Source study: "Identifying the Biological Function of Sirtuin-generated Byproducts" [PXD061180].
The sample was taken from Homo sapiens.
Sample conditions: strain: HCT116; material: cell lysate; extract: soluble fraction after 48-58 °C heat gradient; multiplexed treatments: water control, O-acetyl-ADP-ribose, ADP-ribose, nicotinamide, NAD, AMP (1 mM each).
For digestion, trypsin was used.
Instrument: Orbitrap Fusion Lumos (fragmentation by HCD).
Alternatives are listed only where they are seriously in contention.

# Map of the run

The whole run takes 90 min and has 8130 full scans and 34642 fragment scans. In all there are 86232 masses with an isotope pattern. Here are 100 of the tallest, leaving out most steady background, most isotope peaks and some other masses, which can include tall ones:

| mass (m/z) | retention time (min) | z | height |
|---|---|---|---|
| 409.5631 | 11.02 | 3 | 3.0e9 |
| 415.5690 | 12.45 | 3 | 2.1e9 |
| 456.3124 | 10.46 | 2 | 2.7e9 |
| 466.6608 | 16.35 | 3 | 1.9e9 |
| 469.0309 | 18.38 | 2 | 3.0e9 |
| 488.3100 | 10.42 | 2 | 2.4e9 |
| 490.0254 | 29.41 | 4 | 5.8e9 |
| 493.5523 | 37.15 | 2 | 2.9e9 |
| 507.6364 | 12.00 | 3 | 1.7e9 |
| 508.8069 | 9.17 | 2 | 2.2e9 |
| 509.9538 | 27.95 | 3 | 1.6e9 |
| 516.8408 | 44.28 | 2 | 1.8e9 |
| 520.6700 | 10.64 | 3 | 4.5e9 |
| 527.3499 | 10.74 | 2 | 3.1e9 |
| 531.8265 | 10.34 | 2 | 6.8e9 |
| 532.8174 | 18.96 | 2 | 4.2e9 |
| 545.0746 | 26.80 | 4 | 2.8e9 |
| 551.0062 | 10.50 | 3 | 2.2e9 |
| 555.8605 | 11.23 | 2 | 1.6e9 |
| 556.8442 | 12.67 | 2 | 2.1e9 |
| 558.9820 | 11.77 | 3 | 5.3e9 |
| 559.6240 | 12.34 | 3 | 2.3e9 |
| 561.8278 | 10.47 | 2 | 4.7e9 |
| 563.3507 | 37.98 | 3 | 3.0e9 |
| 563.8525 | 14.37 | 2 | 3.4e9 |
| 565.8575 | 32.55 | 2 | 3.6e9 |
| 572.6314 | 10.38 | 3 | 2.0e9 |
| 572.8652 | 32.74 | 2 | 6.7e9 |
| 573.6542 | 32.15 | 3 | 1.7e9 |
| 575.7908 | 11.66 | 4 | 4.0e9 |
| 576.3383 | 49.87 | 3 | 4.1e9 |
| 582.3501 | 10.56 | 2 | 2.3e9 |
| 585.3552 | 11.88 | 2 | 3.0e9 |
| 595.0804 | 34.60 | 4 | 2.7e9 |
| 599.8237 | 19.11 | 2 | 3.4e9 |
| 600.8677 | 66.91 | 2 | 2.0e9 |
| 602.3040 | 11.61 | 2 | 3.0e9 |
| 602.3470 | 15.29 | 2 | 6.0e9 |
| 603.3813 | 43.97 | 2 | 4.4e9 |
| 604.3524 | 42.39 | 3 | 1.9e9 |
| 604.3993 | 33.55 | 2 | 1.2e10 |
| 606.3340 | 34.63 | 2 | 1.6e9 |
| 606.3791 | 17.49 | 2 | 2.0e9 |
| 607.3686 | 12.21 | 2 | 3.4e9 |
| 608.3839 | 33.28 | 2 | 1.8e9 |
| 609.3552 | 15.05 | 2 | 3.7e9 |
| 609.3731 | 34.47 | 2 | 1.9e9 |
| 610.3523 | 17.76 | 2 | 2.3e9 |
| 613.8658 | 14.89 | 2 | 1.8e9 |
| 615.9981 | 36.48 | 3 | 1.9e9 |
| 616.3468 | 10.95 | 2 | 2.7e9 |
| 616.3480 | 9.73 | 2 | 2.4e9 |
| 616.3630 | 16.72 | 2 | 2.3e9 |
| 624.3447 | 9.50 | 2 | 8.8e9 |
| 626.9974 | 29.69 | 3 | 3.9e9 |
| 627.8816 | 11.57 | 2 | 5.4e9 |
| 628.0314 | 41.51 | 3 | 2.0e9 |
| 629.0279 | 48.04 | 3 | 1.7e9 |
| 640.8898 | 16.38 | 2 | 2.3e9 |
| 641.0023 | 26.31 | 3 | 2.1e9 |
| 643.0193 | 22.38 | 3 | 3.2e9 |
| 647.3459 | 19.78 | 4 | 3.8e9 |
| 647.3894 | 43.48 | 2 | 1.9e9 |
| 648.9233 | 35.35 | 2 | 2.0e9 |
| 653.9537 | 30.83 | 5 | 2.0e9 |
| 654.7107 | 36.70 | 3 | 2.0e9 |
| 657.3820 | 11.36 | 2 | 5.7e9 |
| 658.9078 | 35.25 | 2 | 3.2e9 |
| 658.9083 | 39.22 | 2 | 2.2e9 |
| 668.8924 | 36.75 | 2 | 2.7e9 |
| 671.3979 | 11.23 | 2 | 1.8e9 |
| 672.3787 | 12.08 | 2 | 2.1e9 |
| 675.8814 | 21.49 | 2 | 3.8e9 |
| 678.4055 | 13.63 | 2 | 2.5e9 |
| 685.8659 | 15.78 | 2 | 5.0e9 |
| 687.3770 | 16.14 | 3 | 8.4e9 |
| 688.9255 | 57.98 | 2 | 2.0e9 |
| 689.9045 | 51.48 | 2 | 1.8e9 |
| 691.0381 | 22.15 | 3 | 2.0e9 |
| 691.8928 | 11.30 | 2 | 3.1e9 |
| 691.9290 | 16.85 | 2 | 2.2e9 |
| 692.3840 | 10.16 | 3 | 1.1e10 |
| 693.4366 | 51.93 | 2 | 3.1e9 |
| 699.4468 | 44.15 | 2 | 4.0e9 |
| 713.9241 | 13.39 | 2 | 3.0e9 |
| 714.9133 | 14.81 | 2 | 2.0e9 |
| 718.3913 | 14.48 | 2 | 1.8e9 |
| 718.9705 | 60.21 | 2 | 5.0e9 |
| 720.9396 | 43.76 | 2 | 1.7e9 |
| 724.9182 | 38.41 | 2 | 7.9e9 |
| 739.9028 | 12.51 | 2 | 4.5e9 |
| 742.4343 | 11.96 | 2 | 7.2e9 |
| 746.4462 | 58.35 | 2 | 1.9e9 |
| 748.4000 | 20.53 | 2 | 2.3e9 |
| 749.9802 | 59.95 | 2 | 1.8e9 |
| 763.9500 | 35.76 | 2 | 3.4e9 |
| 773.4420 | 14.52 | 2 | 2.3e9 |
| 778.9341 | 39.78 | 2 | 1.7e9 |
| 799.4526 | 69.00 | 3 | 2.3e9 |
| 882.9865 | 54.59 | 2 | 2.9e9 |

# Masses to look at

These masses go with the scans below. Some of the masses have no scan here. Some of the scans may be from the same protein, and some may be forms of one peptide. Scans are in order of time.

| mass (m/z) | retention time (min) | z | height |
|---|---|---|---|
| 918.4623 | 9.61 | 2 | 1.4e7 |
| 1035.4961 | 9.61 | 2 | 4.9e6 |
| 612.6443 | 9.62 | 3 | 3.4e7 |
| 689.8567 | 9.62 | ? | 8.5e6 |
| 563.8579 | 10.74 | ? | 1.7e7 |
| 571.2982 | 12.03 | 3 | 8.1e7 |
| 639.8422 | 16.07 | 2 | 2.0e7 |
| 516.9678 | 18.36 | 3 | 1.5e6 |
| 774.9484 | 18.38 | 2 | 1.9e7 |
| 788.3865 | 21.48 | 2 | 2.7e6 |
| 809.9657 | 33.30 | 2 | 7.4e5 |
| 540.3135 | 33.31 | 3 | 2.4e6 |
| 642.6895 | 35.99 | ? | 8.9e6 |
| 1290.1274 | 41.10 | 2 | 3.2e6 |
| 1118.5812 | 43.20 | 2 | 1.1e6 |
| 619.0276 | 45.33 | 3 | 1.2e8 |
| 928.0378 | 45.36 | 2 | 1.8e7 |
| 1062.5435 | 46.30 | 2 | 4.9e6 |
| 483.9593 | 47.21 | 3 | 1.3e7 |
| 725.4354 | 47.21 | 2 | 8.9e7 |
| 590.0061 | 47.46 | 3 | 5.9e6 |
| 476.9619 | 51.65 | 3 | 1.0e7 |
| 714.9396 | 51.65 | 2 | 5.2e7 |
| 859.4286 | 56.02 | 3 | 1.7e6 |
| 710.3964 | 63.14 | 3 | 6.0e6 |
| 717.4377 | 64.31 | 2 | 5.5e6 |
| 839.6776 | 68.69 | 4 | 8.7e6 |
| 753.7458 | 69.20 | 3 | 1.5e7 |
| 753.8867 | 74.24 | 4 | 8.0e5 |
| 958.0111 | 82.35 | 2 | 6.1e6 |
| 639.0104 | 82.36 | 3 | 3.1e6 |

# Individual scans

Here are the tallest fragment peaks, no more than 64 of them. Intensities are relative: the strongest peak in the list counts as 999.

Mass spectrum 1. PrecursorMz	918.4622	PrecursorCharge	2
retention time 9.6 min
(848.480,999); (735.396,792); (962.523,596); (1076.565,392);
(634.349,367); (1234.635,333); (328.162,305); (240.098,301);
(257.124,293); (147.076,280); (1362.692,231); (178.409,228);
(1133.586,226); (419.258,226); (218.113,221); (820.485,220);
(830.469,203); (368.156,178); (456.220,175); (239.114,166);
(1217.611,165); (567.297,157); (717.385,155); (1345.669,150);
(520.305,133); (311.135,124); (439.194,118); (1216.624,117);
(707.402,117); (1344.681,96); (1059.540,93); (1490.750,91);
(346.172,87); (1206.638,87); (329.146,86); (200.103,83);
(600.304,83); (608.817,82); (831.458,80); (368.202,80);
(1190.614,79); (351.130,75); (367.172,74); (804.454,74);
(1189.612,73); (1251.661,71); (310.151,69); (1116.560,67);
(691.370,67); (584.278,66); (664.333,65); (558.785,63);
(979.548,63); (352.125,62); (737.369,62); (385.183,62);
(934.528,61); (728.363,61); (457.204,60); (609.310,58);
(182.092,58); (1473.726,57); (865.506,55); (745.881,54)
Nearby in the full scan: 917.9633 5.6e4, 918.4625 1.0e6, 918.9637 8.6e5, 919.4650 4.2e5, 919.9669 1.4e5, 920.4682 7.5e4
Peak assignments: y_1 147.076; y_2 218.113; y_3 346.172; b_1 419.258; b_2 520.305; b_3 634.349; b_4 735.396; b_5 848.480; b_6 962.523; b_7 1076.565; b_8 1133.586; b_9 1234.635; b_10 1362.692; b_11 1490.750; y_2-H2O 200.103; y_3-H2O 328.162; y_3-NH3 329.146; y_4-H2O 456.220; y_4-NH3 457.204; b_4-H2O 717.385; b_5-H2O 830.469; b_5-NH3 831.458; b_7-NH3 1059.540; b_8-NH3 1116.560; b_9-H2O 1216.624; b_9-NH3 1217.611; b_10-H2O 1344.681; b_10-NH3 1345.669; b_11-NH3 1473.726; a_4 707.402; a_5 820.485; a_6 934.528; a_9 1206.638; int QQ 257.124; int QQQ 385.183
Best hit: [TMTpro]-NTNTINNGTQQQAQ - 0.99

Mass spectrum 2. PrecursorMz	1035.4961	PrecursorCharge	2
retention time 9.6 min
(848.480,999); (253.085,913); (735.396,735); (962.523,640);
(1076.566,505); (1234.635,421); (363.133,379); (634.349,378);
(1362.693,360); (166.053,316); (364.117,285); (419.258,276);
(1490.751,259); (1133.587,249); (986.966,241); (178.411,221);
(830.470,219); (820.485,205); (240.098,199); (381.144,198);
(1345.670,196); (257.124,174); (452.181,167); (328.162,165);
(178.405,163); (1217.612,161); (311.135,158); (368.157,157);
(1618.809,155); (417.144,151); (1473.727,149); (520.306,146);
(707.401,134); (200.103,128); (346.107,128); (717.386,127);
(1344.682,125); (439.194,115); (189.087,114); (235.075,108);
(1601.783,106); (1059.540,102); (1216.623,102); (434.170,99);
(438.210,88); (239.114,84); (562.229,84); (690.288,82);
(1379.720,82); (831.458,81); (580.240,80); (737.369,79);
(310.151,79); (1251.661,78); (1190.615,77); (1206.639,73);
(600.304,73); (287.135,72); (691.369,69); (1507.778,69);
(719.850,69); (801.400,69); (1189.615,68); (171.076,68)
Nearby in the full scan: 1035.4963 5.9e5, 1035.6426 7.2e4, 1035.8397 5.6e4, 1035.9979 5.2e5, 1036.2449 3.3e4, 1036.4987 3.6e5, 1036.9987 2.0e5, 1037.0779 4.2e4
Compared with scan 1, the neutral mass is about 234.07 Da heavier. The two peak together, so the shorter may have broken off the longer in the ion source. The peaks in common include that scan's b_4, b_5, b_6, b_7, b_8, b_9, b_10 and b_11. Moved by the same mass: scan 1's y_1 to 381.144 (y_3 here), y_2 to 452.181 (y_4 here), y_3 to 580.240 (y_5 here).
Peak assignments: y_1 166.053; y_2 253.085; y_3 381.144; y_4 452.181; y_5 580.240; b_1 419.258; b_2 520.306; b_3 634.349; b_4 735.396; b_5 848.480; b_6 962.523; b_7 1076.566; b_8 1133.587; b_9 1234.635; b_10 1362.693; b_11 1490.751; b_12 1618.809; y_2-CH4SO 189.087; y_2-H2O 235.075; y_3-H2O 363.133; y_3-NH3 364.117; y_4-H2O 434.170; y_5-H2O 562.229; y_6-H2O 690.288; b_4-H2O 717.386; b_5-H2O 830.470; b_5-NH3 831.458; b_7-NH3 1059.540; b_9-H2O 1216.623; b_9-NH3 1217.612; b_10-H2O 1344.682; b_10-NH3 1345.670; b_11-NH3 1473.727; b_12-NH3 1601.783; a_4 707.401; a_5 820.485; a_9 1206.639; int QA 200.103; int QQ 257.124; int GTQ 287.135; int QQA 328.162
Best hit: [TMTpro]-NTNTINNGTQQQAQSM[Oxidation] - 0.99

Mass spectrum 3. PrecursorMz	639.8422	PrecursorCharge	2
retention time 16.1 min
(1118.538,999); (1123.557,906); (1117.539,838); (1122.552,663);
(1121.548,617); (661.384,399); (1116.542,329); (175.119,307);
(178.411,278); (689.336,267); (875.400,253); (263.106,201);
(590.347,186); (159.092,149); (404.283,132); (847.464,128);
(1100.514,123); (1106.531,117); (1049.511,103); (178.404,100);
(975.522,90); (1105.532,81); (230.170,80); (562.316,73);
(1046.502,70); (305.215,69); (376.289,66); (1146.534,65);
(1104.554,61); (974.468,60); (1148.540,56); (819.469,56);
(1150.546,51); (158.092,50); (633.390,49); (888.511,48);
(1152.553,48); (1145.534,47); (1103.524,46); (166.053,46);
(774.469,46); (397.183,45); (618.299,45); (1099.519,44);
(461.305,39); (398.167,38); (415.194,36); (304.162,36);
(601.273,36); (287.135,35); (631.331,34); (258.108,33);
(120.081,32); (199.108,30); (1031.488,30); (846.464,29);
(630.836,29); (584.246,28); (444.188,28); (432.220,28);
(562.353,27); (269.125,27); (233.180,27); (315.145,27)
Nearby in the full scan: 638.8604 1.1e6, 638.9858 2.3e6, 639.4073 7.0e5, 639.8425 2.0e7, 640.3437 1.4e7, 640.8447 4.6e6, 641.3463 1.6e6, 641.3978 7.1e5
Peak assignments: y_1 175.119; y_2 304.162; y_3 432.220; y_4 618.299; y_5 689.336; y_7 875.400; b_1 404.283; b_2 461.305; b_3 590.347; b_4 661.384; b_5 847.464; b_6 975.522; y_1-NH3 158.092; y_2-NH3 287.135; y_3-NH3 415.194; y_4-NH3 601.273; a_1 376.289; a_3 562.353; a_4 633.390; a_5 819.469; precursor-H2O²⁺ 630.836; precursor-NH3²⁺ 631.331; int GEA 258.108; int WQE 444.188; imm. W 159.092; cleaved tag 305.215
Best hit: [TMTpro]-VGEAWQER - 0.99

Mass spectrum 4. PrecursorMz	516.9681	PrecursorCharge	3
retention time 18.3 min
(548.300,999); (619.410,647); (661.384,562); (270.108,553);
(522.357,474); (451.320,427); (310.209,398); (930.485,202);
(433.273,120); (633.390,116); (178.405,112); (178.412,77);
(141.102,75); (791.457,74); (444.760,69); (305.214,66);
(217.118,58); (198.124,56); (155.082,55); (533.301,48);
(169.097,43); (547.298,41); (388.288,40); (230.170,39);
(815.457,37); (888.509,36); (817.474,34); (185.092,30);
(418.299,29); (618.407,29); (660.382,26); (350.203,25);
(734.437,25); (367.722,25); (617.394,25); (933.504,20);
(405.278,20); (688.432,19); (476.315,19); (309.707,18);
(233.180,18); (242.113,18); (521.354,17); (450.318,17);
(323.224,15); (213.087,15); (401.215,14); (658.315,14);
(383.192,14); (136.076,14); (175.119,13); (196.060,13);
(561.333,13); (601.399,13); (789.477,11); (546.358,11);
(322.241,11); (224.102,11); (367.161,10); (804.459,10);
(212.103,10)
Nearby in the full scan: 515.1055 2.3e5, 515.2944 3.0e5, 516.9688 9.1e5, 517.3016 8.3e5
Peak assignments: y_1 451.320; y_2 522.357; y_3 619.410; y_3²⁺ 310.209; y_4 734.437; y_4²⁺ 367.722; y_5 791.457; y_6 888.509; y_6²⁺ 444.760; b_1 433.273; b_2 548.300; b_3 661.384; b_5 815.457; b_6 930.485; y_3-H2O 601.399; a_1 405.278; a_3 633.390; int PA-CO 141.102; int PG 155.082; int PA 169.097; int DP-CO 185.092; int DP 213.087; int PGD 270.108; int PGDP 367.161; int DLPG 383.192; cleaved tag 305.214
Best hit: [TMTpro]-QDLPGDPAK[TMTpro] - 0.99

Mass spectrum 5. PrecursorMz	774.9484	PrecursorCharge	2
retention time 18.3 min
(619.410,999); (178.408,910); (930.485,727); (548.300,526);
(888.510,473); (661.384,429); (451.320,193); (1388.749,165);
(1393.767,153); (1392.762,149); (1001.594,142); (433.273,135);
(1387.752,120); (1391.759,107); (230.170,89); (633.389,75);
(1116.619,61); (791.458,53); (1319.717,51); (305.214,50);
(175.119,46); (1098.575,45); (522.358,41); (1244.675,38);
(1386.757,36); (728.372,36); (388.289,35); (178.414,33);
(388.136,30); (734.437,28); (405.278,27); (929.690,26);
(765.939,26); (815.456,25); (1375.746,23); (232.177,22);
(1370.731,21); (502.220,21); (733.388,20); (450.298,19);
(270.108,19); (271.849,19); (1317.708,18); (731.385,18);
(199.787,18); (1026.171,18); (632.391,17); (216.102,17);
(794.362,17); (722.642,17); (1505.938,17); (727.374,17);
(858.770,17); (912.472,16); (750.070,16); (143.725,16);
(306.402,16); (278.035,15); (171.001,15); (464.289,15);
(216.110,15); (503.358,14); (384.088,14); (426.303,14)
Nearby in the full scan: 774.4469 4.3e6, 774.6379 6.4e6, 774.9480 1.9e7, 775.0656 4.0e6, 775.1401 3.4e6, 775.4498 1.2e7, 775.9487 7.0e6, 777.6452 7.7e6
The same neutral mass as scan 4, in a different charge state and at about the same time. Shared peaks include scan 4's b_5, b_6, y_1, y_2, y_3, y_4, y_5 and y_6.
Peak assignments: y_1 451.320; y_2 522.358; y_3 619.410; y_4 734.437; y_5 791.458; y_6 888.510; y_7 1001.594; y_8 1116.619; b_1 433.273; b_2 548.300; b_3 661.384; b_5 815.456; b_6 930.485; b_8 1098.575; b_6-H2O 912.472; a_1 405.278; a_3 633.389; precursor-H2O²⁺ 765.939; int PGD 270.108; cleaved tag 305.214
Best hit: [TMTpro]-QDLPGDPAK[TMTpro] - 0.99

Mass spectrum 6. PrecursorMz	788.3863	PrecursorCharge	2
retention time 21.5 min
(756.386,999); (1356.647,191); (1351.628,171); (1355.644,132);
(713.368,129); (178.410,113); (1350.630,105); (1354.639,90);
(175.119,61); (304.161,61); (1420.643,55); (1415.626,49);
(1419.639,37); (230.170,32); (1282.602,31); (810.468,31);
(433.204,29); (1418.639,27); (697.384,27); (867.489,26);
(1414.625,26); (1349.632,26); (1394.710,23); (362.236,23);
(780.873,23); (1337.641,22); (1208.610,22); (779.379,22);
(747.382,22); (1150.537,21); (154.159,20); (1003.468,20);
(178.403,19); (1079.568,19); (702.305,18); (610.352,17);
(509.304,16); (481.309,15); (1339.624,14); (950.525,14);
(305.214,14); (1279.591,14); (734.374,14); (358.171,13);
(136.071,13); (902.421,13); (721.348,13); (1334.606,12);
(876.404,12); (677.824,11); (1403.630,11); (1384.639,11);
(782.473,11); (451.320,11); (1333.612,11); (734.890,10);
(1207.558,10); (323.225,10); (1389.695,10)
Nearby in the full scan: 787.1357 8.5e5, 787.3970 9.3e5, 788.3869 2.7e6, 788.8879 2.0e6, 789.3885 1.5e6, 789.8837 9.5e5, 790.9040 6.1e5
Peak assignments: y_1 175.119; y_2 304.161; y_3 433.204; b_1 362.236; b_2 509.304; b_3 610.352; b_4 697.384; b_5 810.468; b_6 867.489; y_6-CH4SO 702.305; y_8-CH4SO 902.421; y_9-CH4SO 1003.468; y_10-CH4SO 1150.537; b_7-CH4SO 950.525; b_8-CH4SO 1079.568; b_9-CH4SO 1208.610; a_2 481.309; a_5 782.473; precursor-CH4SO²⁺ 756.386; precursor-H2O²⁺ 779.379; cleaved tag 305.214
Best hit: [TMTpro]-GFTSLGM[Oxidation]EEER - 0.90

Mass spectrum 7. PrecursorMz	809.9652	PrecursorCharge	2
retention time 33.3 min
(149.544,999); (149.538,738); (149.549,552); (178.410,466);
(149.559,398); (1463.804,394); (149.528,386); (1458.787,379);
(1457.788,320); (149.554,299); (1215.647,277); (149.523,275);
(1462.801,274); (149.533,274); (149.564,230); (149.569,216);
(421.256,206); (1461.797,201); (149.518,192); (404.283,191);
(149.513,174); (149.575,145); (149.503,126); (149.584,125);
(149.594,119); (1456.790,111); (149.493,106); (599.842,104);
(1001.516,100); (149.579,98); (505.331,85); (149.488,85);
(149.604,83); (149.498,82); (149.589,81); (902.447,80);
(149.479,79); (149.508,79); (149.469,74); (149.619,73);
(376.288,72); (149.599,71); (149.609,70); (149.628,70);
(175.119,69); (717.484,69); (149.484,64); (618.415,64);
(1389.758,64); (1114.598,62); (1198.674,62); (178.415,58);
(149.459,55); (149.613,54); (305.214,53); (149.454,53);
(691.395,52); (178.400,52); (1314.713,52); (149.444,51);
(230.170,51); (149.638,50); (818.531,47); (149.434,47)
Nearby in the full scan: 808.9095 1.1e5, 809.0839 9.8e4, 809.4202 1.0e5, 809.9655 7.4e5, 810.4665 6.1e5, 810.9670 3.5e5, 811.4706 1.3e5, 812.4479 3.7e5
Peak assignments: y_1 175.119; y_3 421.256; y_7 902.447; y_8 1001.516; y_9 1114.598; y_10 1215.647; b_1 404.283; b_2 505.331; b_3 618.415; b_4 717.484; b_5 818.531; b_8 1198.674; b_8²⁺ 599.842; a_1 376.288; cleaved tag 305.214
Best hit: [TMTpro]-VTIVTHQDVFR - 0.90

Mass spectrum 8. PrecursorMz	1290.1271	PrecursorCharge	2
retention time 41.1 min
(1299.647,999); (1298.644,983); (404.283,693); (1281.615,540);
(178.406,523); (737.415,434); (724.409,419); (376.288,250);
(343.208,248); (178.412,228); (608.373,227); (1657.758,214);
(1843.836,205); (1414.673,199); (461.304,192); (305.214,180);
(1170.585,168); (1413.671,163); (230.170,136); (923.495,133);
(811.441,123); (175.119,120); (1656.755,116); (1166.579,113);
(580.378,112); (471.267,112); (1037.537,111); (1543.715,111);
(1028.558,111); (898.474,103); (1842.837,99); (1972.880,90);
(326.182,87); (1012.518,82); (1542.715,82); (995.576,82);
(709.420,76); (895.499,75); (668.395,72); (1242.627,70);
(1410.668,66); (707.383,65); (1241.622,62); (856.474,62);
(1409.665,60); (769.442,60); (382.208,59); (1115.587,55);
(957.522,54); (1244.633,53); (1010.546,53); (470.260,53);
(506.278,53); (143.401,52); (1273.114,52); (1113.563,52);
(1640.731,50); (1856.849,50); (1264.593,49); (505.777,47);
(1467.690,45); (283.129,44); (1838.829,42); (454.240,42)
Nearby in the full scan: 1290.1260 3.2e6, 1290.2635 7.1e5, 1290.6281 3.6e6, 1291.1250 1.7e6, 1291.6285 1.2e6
Peak assignments: y_1 175.119; y_3 343.208; y_4 471.267; y_7 724.409; y_8 811.441; y_9 898.474; y_10 1012.518; y_11 1113.563; y_12 1170.585; y_13 1241.622; y_14 1298.644; y_15 1413.671; y_16 1542.715; y_17 1656.755; y_18 1842.837; b_1 404.283; b_2 461.304; b_3 608.373; b_4 737.415; b_5 923.495; b_6 1037.537; b_7 1166.579; b_8 1281.615; b_10 1409.665; y_3-NH3 326.182; y_4-NH3 454.240; y_7-NH3 707.383; b_15-NH3 1838.829; a_1 376.288; a_3 580.378; a_4 709.420; a_5 895.499; int PGVQ 382.208; cleaved tag 305.214; y_13 iso1 1242.627; y_14 iso1 1299.647; b_10 iso1 1410.668; y_15 iso1 1414.673; y_16 iso1 1543.715; y_17 iso1 1657.758; y_18 iso1 1843.836
Best hit: [TMTpro]-VGFEWNEDGAGTNSSPGVQPAR - 0.99

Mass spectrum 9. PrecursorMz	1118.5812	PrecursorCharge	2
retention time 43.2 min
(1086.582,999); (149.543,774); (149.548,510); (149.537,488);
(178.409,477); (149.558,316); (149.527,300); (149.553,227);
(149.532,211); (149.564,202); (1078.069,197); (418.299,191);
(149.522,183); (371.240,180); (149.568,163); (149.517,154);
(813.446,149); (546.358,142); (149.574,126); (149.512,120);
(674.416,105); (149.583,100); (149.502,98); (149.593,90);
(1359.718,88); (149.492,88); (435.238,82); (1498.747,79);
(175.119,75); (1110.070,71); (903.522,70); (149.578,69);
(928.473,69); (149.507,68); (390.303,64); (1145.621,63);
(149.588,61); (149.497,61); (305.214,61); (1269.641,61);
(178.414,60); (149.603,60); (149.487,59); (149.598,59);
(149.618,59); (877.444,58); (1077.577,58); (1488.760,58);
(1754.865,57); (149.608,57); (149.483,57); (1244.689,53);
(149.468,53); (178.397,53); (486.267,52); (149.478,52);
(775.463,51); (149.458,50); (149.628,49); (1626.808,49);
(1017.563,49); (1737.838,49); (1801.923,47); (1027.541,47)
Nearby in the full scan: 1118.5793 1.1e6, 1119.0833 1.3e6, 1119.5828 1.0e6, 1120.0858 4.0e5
Peak assignments: y_1 175.119; y_3 435.238; y_7 877.444; b_1 418.299; b_2 546.358; b_3 674.416; b_4 775.463; b_5 903.522; b_6 1017.563; b_7 1145.621; b_8 1244.689; b_9 1359.718; b_10 1488.760; b_13 1801.923; y_3-CH4SO 371.240; y_4-CH4SO 486.267; y_7-CH4SO 813.446; y_8-CH4SO 928.473; y_9-CH4SO 1027.541; y_11-CH4SO 1269.641; y_13-CH4SO 1498.747; y_14-CH4SO 1626.808; y_15-CH4SO 1754.865; a_1 390.303; precursor-CH4SO²⁺ 1086.582; precursor-NH3²⁺ 1110.070; cleaved tag 305.214
Best hit: [TMTpro]-LQQTQNQVDEVVDIM[Oxidation]R - 0.90

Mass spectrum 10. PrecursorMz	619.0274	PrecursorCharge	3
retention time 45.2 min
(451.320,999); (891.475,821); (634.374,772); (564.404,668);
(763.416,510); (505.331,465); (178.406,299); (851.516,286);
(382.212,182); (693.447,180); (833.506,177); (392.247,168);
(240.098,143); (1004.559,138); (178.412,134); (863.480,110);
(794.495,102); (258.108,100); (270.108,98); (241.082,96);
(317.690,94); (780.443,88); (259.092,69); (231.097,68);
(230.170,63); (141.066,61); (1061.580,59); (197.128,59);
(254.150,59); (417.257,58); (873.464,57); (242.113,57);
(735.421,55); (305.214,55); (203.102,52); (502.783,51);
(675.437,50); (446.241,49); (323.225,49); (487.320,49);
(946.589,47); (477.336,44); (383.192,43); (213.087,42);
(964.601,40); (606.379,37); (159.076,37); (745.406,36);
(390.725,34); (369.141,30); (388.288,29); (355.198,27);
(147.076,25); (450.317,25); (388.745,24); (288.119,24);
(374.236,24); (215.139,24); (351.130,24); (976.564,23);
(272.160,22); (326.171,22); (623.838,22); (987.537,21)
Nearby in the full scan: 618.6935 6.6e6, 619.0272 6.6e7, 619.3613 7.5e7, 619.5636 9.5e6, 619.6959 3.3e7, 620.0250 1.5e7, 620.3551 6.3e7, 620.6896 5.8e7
Peak assignments: y_1 451.320; y_2 564.404; y_3 693.447; y_4 794.495; y_5 851.516; y_6 964.601; b_1 392.247; b_2 505.331; b_3 634.374; b_4 763.416; b_5 891.475; b_6 1004.559; b_7 1061.580; y_3-H2O 675.437; y_4-H2O²⁺ 388.745; y_5-H2O 833.506; y_5-H2O²⁺ 417.257; y_6-H2O 946.589; b_2-H2O 487.320; b_4-H2O 745.406; b_5-H2O 873.464; b_6-NH3 987.537; a_2 477.336; a_3 606.379; a_4 735.421; a_5 863.480; a_6 976.564; int GT-H2O 141.066; int GT 159.076; int TE-CO 203.102; int TE-H2O 213.087; int TE 231.097; int EQ-H2O 240.098; int EE-H2O 241.082; int LGT-H2O 254.150; int EQ 258.108; int EE 259.092; int GTE-H2O 270.108; int LGT 272.160; int GTE 288.119; cleaved tag 305.214
Best hit: [TMTpro]-SIEEQLGTEIK[TMTpro] - 0.99

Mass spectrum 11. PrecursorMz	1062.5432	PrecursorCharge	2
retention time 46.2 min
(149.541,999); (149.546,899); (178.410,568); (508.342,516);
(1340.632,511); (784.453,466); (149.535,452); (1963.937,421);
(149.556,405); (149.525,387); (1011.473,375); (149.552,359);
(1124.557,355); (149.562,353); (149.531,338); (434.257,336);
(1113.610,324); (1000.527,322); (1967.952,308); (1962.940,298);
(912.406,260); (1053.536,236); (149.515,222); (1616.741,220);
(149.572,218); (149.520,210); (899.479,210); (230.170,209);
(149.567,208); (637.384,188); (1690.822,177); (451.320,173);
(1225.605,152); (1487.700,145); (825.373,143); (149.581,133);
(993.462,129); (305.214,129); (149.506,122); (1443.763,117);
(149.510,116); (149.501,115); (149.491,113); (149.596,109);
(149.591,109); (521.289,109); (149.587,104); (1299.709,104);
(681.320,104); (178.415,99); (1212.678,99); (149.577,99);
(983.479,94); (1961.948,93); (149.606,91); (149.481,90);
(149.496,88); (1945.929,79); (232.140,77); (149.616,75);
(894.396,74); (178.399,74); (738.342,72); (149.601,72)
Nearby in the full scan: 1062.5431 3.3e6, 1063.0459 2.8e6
Peak assignments: y_1 451.320; y_2 508.342; y_3 637.384; y_4 784.453; y_5 899.479; y_6 1000.527; y_7 1113.610; y_8 1212.678; y_9 1299.709; y_11 1443.763; y_13 1690.822; b_1 434.257; b_2 521.289; b_3 681.320; b_4 738.342; b_5 825.373; b_6 912.406; b_7 1011.473; b_8 1124.557; b_9 1225.605; b_10 1340.632; b_11 1487.700; b_12 1616.741; b_6-H2O 894.396; b_7-H2O 993.462; a_7 983.479; precursor-H2O²⁺ 1053.536; cleaved tag 305.214
Best hit: [TMTpro]-ESC[Carbamidomethyl]GSSVLTDFEGK[TMTpro] - 0.99

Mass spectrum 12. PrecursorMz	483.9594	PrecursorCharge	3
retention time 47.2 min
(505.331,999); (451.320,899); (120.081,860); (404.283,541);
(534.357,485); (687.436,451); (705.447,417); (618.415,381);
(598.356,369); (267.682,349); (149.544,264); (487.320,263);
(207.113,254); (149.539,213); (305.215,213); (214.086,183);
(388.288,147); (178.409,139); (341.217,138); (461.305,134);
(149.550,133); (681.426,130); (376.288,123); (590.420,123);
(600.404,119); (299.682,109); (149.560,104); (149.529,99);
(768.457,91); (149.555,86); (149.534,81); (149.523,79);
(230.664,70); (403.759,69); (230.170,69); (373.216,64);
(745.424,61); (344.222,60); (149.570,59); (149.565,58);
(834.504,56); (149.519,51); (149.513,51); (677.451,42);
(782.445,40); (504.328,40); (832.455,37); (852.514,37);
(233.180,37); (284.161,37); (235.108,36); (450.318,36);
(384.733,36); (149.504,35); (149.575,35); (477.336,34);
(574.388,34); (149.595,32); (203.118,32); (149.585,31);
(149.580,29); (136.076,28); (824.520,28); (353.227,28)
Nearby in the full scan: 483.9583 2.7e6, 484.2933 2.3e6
Peak assignments: y_1 451.320; y_2 598.356; y_2²⁺ 299.682; y_3 745.424; y_3²⁺ 373.216; y_4 832.455; b_1 404.283; b_2 505.331; b_3 618.415; b_4 705.447; b_5 852.514; y_2-CH4SO 534.357; y_2-CH4SO²⁺ 267.682; y_3-CH4SO 681.426; y_3-CH4SO²⁺ 341.217; y_4-CH4SO 768.457; b_2-H2O 487.320; b_3-H2O 600.404; b_4-H2O 687.436; b_5-H2O 834.504; a_1 376.288; a_2 477.336; a_3 590.420; a_4 677.451; a_5 824.520; int SF-CO 207.113; int SF 235.108; imm. F 120.081; cleaved tag 305.215
Best hit: [TMTpro]-VTISFM[Oxidation]K[TMTpro] - 0.99

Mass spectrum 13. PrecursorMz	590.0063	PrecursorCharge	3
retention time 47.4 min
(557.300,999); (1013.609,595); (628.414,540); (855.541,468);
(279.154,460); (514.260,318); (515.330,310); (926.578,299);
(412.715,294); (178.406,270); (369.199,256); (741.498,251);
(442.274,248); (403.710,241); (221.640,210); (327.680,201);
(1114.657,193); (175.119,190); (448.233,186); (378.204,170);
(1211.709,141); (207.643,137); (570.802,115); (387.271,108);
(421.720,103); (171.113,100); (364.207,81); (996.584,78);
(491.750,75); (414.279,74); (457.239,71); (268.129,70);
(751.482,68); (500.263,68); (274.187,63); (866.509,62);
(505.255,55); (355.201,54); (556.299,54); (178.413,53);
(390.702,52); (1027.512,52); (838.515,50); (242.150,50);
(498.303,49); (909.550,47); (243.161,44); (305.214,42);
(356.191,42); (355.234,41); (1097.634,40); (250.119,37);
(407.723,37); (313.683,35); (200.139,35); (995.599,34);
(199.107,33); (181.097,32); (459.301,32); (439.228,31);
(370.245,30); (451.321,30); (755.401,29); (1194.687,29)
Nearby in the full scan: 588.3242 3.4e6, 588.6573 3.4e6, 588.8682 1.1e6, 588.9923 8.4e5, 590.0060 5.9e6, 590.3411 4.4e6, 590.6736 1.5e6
Peak assignments: y_1 175.119; y_2 274.187; y_3 387.271; y_4 515.330; y_5 628.414; y_6 741.498; y_7 855.541; y_8 926.578; y_9 1013.609; y_10 1114.657; y_11 1211.709; b_1 442.274; b_1²⁺ 221.640; b_2 557.300; b_2²⁺ 279.154; b_3²⁺ 327.680; b_4 755.401; b_4²⁺ 378.204; b_5²⁺ 421.720; b_6²⁺ 457.239; b_7 1027.512; b_7²⁺ 514.260; b_8²⁺ 570.802; y_3-NH3 370.245; y_4-NH3 498.303; y_7-NH3 838.515; y_8-NH3 909.550; y_9-H2O 995.599; y_9-NH3 996.584; y_10-NH3 1097.634; y_11-NH3 1194.687; b_4-H2O²⁺ 369.199; b_5-H2O²⁺ 412.715; b_6-H2O²⁺ 448.233; b_7-H2O²⁺ 505.255; a_1 414.279; int PT-CO 171.113; int PT-H2O 181.097; int PT 199.107; int LQ 242.150; int LLQ 355.234; cleaved tag 305.214
Best hit: [TMTpro]-HDPTSANLLQLVR - 0.99

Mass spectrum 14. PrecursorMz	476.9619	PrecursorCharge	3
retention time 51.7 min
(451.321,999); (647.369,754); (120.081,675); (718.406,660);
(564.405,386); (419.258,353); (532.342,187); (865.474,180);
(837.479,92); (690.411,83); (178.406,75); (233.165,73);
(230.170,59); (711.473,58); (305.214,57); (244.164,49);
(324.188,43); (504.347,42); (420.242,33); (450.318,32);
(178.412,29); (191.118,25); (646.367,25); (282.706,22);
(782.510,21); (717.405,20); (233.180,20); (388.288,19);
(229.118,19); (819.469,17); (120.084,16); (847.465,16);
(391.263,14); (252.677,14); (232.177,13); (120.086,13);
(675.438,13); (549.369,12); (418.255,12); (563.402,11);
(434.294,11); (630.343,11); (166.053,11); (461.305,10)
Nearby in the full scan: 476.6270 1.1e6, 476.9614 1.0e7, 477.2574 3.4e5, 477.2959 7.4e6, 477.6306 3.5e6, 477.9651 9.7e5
Peak assignments: y_1 451.321; y_2 564.405; y_2²⁺ 282.706; y_3 711.473; y_4 782.510; b_1 419.258; b_2 532.342; b_3 647.369; b_4 718.406; b_5 865.474; y_1-NH3 434.294; b_3-NH3 630.343; b_5-H2O 847.465; a_1 391.263; a_2 504.347; a_4 690.411; a_5 837.479; int ID 229.118; imm. F 120.081; cleaved tag 305.214
Best hit: [TMTpro]-NIDAFIK[TMTpro] - 0.85; or [TMTpro]-NLDAFIK[TMTpro] - 0.15
These differ only by I and L, which have the same mass.

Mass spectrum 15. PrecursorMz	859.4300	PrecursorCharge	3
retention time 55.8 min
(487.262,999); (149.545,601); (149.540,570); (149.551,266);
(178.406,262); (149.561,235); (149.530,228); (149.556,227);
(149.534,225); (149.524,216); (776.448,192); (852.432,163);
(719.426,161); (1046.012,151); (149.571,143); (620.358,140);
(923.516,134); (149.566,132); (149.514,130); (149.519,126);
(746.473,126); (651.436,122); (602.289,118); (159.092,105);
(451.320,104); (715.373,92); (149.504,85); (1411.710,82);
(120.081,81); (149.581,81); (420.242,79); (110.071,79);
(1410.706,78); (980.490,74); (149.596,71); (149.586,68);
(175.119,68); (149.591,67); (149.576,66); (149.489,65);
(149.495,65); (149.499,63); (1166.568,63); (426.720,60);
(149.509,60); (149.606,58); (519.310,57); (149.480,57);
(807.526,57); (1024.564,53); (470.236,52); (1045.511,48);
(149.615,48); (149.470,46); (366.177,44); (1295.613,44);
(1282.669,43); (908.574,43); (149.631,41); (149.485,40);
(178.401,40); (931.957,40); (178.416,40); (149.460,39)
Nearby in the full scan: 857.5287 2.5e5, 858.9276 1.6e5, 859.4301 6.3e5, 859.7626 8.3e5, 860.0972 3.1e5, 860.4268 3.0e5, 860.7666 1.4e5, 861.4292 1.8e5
Peak assignments: y_1 175.119; y_4 487.262; y_5 602.289; y_6 715.373; y_7 852.432; y_7²⁺ 426.720; y_8 980.490; y_9 1166.568; y_10 1295.613; b_1 420.242; b_2 519.310; b_3 620.358; b_4 719.426; b_5 776.448; b_6 923.516; b_7 1024.564; b_10 1410.706; b_15²⁺ 1045.511; y_4-NH3 470.236; int HLD 366.177; imm. H 110.071; imm. F 120.081; imm. W 159.092; b_10 iso1 1411.710
Best hit: [TMTpro]-DVTVGFTQEEWQHLDPSQR - 0.99

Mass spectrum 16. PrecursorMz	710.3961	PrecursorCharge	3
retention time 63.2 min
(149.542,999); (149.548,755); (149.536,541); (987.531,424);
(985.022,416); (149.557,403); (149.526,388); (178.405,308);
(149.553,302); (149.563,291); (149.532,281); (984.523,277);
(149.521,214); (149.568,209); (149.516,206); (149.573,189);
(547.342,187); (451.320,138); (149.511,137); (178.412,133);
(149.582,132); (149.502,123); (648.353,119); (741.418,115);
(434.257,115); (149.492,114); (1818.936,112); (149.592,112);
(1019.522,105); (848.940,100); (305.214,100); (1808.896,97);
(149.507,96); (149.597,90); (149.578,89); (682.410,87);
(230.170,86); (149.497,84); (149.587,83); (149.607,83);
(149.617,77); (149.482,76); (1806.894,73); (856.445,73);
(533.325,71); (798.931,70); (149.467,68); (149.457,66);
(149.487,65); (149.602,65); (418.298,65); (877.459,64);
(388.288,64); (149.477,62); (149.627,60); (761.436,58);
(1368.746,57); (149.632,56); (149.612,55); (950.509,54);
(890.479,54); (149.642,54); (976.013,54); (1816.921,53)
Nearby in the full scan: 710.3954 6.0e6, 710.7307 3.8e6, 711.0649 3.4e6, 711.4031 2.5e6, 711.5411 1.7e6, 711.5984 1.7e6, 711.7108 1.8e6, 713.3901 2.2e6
Peak assignments: y_1 451.320; y_8 1368.746; y_9²⁺ 741.418; y_10²⁺ 798.931; y_11²⁺ 856.445; b_1 418.298; b_2 533.325; b_3 648.353; b_4 761.436; b_5 890.479; b_6 1019.522; cleaved tag 305.214
Best hit: [TMTpro]-LDDIEEFENIRK[TMTpro] - 0.90

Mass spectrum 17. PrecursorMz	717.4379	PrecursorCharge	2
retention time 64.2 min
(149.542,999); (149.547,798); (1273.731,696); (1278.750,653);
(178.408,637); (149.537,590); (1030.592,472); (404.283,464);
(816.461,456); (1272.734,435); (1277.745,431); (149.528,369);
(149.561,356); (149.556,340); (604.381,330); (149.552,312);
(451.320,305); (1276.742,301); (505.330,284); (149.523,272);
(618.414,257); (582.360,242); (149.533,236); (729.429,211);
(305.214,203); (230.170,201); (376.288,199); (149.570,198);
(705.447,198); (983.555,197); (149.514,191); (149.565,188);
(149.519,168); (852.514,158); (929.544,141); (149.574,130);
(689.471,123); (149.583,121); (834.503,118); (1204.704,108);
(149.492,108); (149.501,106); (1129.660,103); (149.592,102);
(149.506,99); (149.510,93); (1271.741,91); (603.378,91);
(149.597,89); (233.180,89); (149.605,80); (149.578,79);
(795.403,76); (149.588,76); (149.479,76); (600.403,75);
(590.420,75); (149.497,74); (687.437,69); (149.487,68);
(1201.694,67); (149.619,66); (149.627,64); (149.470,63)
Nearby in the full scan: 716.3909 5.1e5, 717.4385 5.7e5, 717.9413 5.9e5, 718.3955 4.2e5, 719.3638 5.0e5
Relative to scan 12, this peptide measures about 16.00 Da lighter. The peaks in common include scan 12's b_1, b_2, b_3, b_4, b_5 and y_1. Shifted by that mass: scan 12's y_2 to 582.360, y_3 to 729.429, y_4 to 816.461.
Peak assignments: y_1 451.320; y_2 582.360; y_3 729.429; y_4 816.461; y_5 929.544; y_6 1030.592; b_1 404.283; b_2 505.330; b_3 618.414; b_4 705.447; b_5 852.514; b_6 983.555; b_3-H2O 600.403; b_4-H2O 687.437; b_5-H2O 834.503; a_1 376.288; a_3 590.420; cleaved tag 305.214
Best hit: [TMTpro]-VTISFMK[TMTpro] - 0.99

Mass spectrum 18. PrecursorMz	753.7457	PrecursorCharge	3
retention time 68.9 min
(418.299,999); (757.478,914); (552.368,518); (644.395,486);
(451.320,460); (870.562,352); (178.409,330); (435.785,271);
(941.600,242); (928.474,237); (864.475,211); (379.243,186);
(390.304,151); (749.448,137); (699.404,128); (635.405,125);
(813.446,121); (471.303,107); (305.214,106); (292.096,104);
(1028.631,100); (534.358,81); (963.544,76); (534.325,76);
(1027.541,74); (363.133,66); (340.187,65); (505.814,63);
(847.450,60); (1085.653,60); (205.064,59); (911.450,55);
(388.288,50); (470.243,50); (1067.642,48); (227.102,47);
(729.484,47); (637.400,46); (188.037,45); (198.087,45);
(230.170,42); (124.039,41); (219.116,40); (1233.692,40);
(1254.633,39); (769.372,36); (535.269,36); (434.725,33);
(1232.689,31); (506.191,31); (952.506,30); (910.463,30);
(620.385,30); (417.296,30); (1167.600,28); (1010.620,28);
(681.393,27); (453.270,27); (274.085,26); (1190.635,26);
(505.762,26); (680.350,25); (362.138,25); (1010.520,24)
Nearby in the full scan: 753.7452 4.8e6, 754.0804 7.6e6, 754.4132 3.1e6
Peak assignments: y_1 451.320; y_2 552.368; y_3 699.404; y_4 813.446; y_5 928.474; y_6 1027.541; b_1 418.299; b_3 644.395; b_4 757.478; b_5 870.562; b_6 941.600; b_7 1028.631; b_8 1085.653; b_9 1232.689; y_2-H2O 534.358; y_3-CH4SO 635.405; y_3-H2O 681.393; y_4-CH4SO 749.448; y_5-CH4SO 864.475; y_5-H2O 910.463; y_5-NH3 911.450; y_6-CH4SO 963.544; y_6-NH3 1010.520; y_6-NH3²⁺ 505.762; y_8-CH4SO 1167.600; y_9-CH4SO 1254.633; b_7-H2O 1010.620; b_8-H2O 1067.642; a_1 390.304; a_4 729.484; int GM[Oxidation] 205.064; int PE 227.102; int SGM[Oxidation]-H2O 274.085; int SGM[Oxidation] 292.096; int PEL 340.187; int M[Oxidation]VD 362.138; int NM[Oxidation]T 363.133; int PELL 453.270; cleaved tag 305.214; b_9 iso1 1233.692
Best hit: [TMTpro]-IPELLASGM[Oxidation]VDNM[Oxidation]TK[TMTpro] - 0.99

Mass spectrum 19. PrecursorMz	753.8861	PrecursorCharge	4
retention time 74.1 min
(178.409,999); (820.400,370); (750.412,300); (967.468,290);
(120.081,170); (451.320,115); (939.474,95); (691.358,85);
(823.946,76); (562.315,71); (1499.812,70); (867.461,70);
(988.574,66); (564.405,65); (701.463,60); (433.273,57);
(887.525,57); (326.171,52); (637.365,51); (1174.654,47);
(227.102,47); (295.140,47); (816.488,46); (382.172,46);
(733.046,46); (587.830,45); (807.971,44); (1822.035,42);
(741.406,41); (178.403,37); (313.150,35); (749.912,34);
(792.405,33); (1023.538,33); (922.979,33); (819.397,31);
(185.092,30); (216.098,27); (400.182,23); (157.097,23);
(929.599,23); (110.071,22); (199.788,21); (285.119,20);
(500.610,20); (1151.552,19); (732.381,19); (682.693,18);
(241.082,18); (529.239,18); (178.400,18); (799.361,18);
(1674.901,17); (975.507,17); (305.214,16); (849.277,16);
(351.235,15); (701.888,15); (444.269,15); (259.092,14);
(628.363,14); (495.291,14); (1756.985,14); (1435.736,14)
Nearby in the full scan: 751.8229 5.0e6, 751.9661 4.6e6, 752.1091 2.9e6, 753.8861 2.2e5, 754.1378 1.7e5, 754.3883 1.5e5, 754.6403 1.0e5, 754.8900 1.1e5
Peak assignments: y_1 451.320; y_2 564.405; y_3 701.463; y_3²⁺ 351.235; y_4 816.488; y_5 887.525; y_5²⁺ 444.269; y_6 988.574; y_7 1174.654; y_7²⁺ 587.830; y_8²⁺ 637.365; y_9²⁺ 701.888; y_10 1499.812; y_10²⁺ 750.412; y_10³⁺ 500.610; y_11²⁺ 823.946; y_12²⁺ 867.461; y_15²⁺ 1023.538; y_15³⁺ 682.693; b_1 433.273; b_2 562.315; b_3 691.358; b_4 820.400; b_5 967.468; b_7 1151.552; y_8-H2O²⁺ 628.363; y_10-H2O²⁺ 741.406; y_13-NH3²⁺ 922.979; a_4 792.405; a_5 939.474; int PS-CO 157.097; int PS 185.092; int SQ 216.098; int PE 227.102; int EE-H2O 241.082; int EE 259.092; int PSQ-H2O 295.140; int PSQ 313.150; int PEV 326.171; int PSQS 400.182; imm. H 110.071; imm. F 120.081; cleaved tag 305.214
Best hit: [TMTpro]-QEEEFPSQSFPEVWTADHLK[TMTpro] - 0.99

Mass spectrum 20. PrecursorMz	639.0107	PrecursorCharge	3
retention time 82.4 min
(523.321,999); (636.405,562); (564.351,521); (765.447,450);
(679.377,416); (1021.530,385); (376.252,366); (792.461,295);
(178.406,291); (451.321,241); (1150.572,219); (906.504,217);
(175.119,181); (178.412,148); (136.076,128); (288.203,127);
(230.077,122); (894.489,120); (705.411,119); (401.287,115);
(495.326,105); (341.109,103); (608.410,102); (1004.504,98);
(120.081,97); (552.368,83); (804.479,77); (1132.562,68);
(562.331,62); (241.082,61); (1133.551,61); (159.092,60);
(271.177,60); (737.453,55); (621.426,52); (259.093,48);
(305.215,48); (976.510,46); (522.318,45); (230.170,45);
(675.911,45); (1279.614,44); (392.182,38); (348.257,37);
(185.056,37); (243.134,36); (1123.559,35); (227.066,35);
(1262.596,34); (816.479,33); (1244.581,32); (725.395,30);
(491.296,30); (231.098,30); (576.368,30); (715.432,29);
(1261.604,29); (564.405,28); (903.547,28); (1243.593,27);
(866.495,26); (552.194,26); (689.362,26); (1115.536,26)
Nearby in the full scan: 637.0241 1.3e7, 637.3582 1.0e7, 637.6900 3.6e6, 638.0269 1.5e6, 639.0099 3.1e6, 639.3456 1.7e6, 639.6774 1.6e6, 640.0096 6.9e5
Peak assignments: y_1 175.119; y_2 288.203; y_3 401.287; y_4 564.351; y_5 679.377; y_6 792.461; y_7 906.504; y_8 1021.530; y_9 1150.572; y_10 1279.614; b_1 376.252; b_2 523.321; b_3 636.405; b_4 765.447; b_5 894.489; b_7 1123.559; y_2-NH3 271.177; y_8-NH3 1004.504; y_9-H2O 1132.562; y_9-NH3 1133.551; y_10-H2O 1261.604; y_10-NH3 1262.596; a_1 348.257; a_2 495.326; a_3 608.410; a_4 737.453; a_5 866.495; int N[Deamidated]N 230.077; int EE-CO 231.098; int EE-H2O 241.082; int LE 243.134; int EE 259.093; int LDY 392.182; imm. F 120.081; imm. Y 136.076; cleaved tag 305.215
Best hit: [TMTpro]-AFLEEN[Deamidated]NLDYIIR - 0.95

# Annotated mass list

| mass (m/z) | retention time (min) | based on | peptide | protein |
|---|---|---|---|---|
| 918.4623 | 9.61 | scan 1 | [TMTpro]-NTNTINNGTQQQAQ | DDX6 |
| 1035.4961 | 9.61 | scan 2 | [TMTpro]-NTNTINNGTQQQAQSM[Oxidation] | DDX6 |
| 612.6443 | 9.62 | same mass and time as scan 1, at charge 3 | [TMTpro]-NTNTINNGTQQQAQ | DDX6 |
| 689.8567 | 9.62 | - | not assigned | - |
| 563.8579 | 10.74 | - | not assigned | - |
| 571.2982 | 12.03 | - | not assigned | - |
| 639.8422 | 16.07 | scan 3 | [TMTpro]-VGEAWQER | ZNF185 |
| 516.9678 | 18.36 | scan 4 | [TMTpro]-QDLPGDPAK[TMTpro] | C2orf69 |
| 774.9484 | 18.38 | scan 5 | [TMTpro]-QDLPGDPAK[TMTpro] | C2orf69 |
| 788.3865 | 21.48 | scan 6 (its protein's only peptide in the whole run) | [TMTpro]-GFTSLGM[Oxidation]EEER | COG3 (rests on one peptide) |
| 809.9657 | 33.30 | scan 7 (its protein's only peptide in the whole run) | [TMTpro]-VTIVTHQDVFR | GNPTAB (rests on one peptide) |
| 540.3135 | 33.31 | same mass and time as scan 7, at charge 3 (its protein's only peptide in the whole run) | [TMTpro]-VTIVTHQDVFR | GNPTAB (rests on one peptide) |
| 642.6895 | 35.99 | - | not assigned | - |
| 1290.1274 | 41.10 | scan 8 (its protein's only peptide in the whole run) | [TMTpro]-VGFEWNEDGAGTNSSPGVQPAR | SERPINF1 of Bos taurus, a contaminant (rests on one peptide) |
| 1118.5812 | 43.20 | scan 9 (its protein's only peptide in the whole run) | [TMTpro]-LQQTQNQVDEVVDIM[Oxidation]R | VAMP3 (rests on one peptide) |
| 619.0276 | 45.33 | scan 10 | [TMTpro]-SIEEQLGTEIK[TMTpro] | DDX6 |
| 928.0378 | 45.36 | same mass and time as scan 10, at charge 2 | [TMTpro]-SIEEQLGTEIK[TMTpro] | DDX6 |
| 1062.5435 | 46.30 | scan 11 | [TMTpro]-ESC[Carbamidomethyl]GSSVLTDFEGK[TMTpro] | ZNF185 |
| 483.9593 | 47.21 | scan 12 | [TMTpro]-VTISFM[Oxidation]K[TMTpro] | PPP5C |
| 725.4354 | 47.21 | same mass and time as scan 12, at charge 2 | [TMTpro]-VTISFM[Oxidation]K[TMTpro] | PPP5C |
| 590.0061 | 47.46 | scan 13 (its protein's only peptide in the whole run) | [TMTpro]-HDPTSANLLQLVR | PRKD2 (rests on one peptide) |
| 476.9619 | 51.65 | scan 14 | [TMTpro]-NIDAFIK[TMTpro] | C2orf69 (or a close relative) |
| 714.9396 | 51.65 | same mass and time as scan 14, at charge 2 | [TMTpro]-NIDAFIK[TMTpro] | C2orf69 (or a close relative) |
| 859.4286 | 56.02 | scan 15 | [TMTpro]-DVTVGFTQEEWQHLDPSQR | ZNF33A (or a close relative) |
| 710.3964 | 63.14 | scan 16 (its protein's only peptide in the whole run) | [TMTpro]-LDDIEEFENIRK[TMTpro] | CDC26 (rests on one peptide) |
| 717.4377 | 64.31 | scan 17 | [TMTpro]-VTISFMK[TMTpro] | PPP5C |
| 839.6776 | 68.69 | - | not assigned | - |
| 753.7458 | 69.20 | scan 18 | [TMTpro]-IPELLASGM[Oxidation]VDNM[Oxidation]TK[TMTpro] | SERPINB1 |
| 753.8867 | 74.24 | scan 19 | [TMTpro]-QEEEFPSQSFPEVWTADHLK[TMTpro] | ZNF33A |
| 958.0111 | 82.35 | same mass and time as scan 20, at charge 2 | [TMTpro]-AFLEEN[Deamidated]NLDYIIR | PPP5C |
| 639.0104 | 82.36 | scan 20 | [TMTpro]-AFLEEN[Deamidated]NLDYIIR | PPP5C |

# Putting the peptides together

- Scans 1, 2 and 10: 3 peptides of Probable ATP-dependent RNA helicase DDX6 (DDX6, P26196). These scans cover residues 47-62 and 448-458 of its 483 residues.
- Scans 3 and 11: 2 peptides of Zinc finger protein 185 (ZNF185, O15231). These scans cover residues 417-424 and 464-477 of its 689 residues.
- Scans 4, 5 and 14: 2 peptides of Mitochondrial protein C2orf69 (C2orf69, Q8N8R5). These scans cover residues 84-92 and 285-291 of its 385 residues. 1 of the peptides could also come from a close relative.
- Scans 12, 17 and 20: 2 peptides of Serine/threonine-protein phosphatase 5 (PPP5C, P53041). These scans cover residues 186-192 and 413-425 of its 499 residues.
- Scans 15 and 19: 2 peptides of Isoform 2 of Zinc finger protein 33A (ZNF33A, Q06730-2). These scans cover residues 16-34 and 73-92 of its 811 residues. 1 of the peptides could also come from a close relative.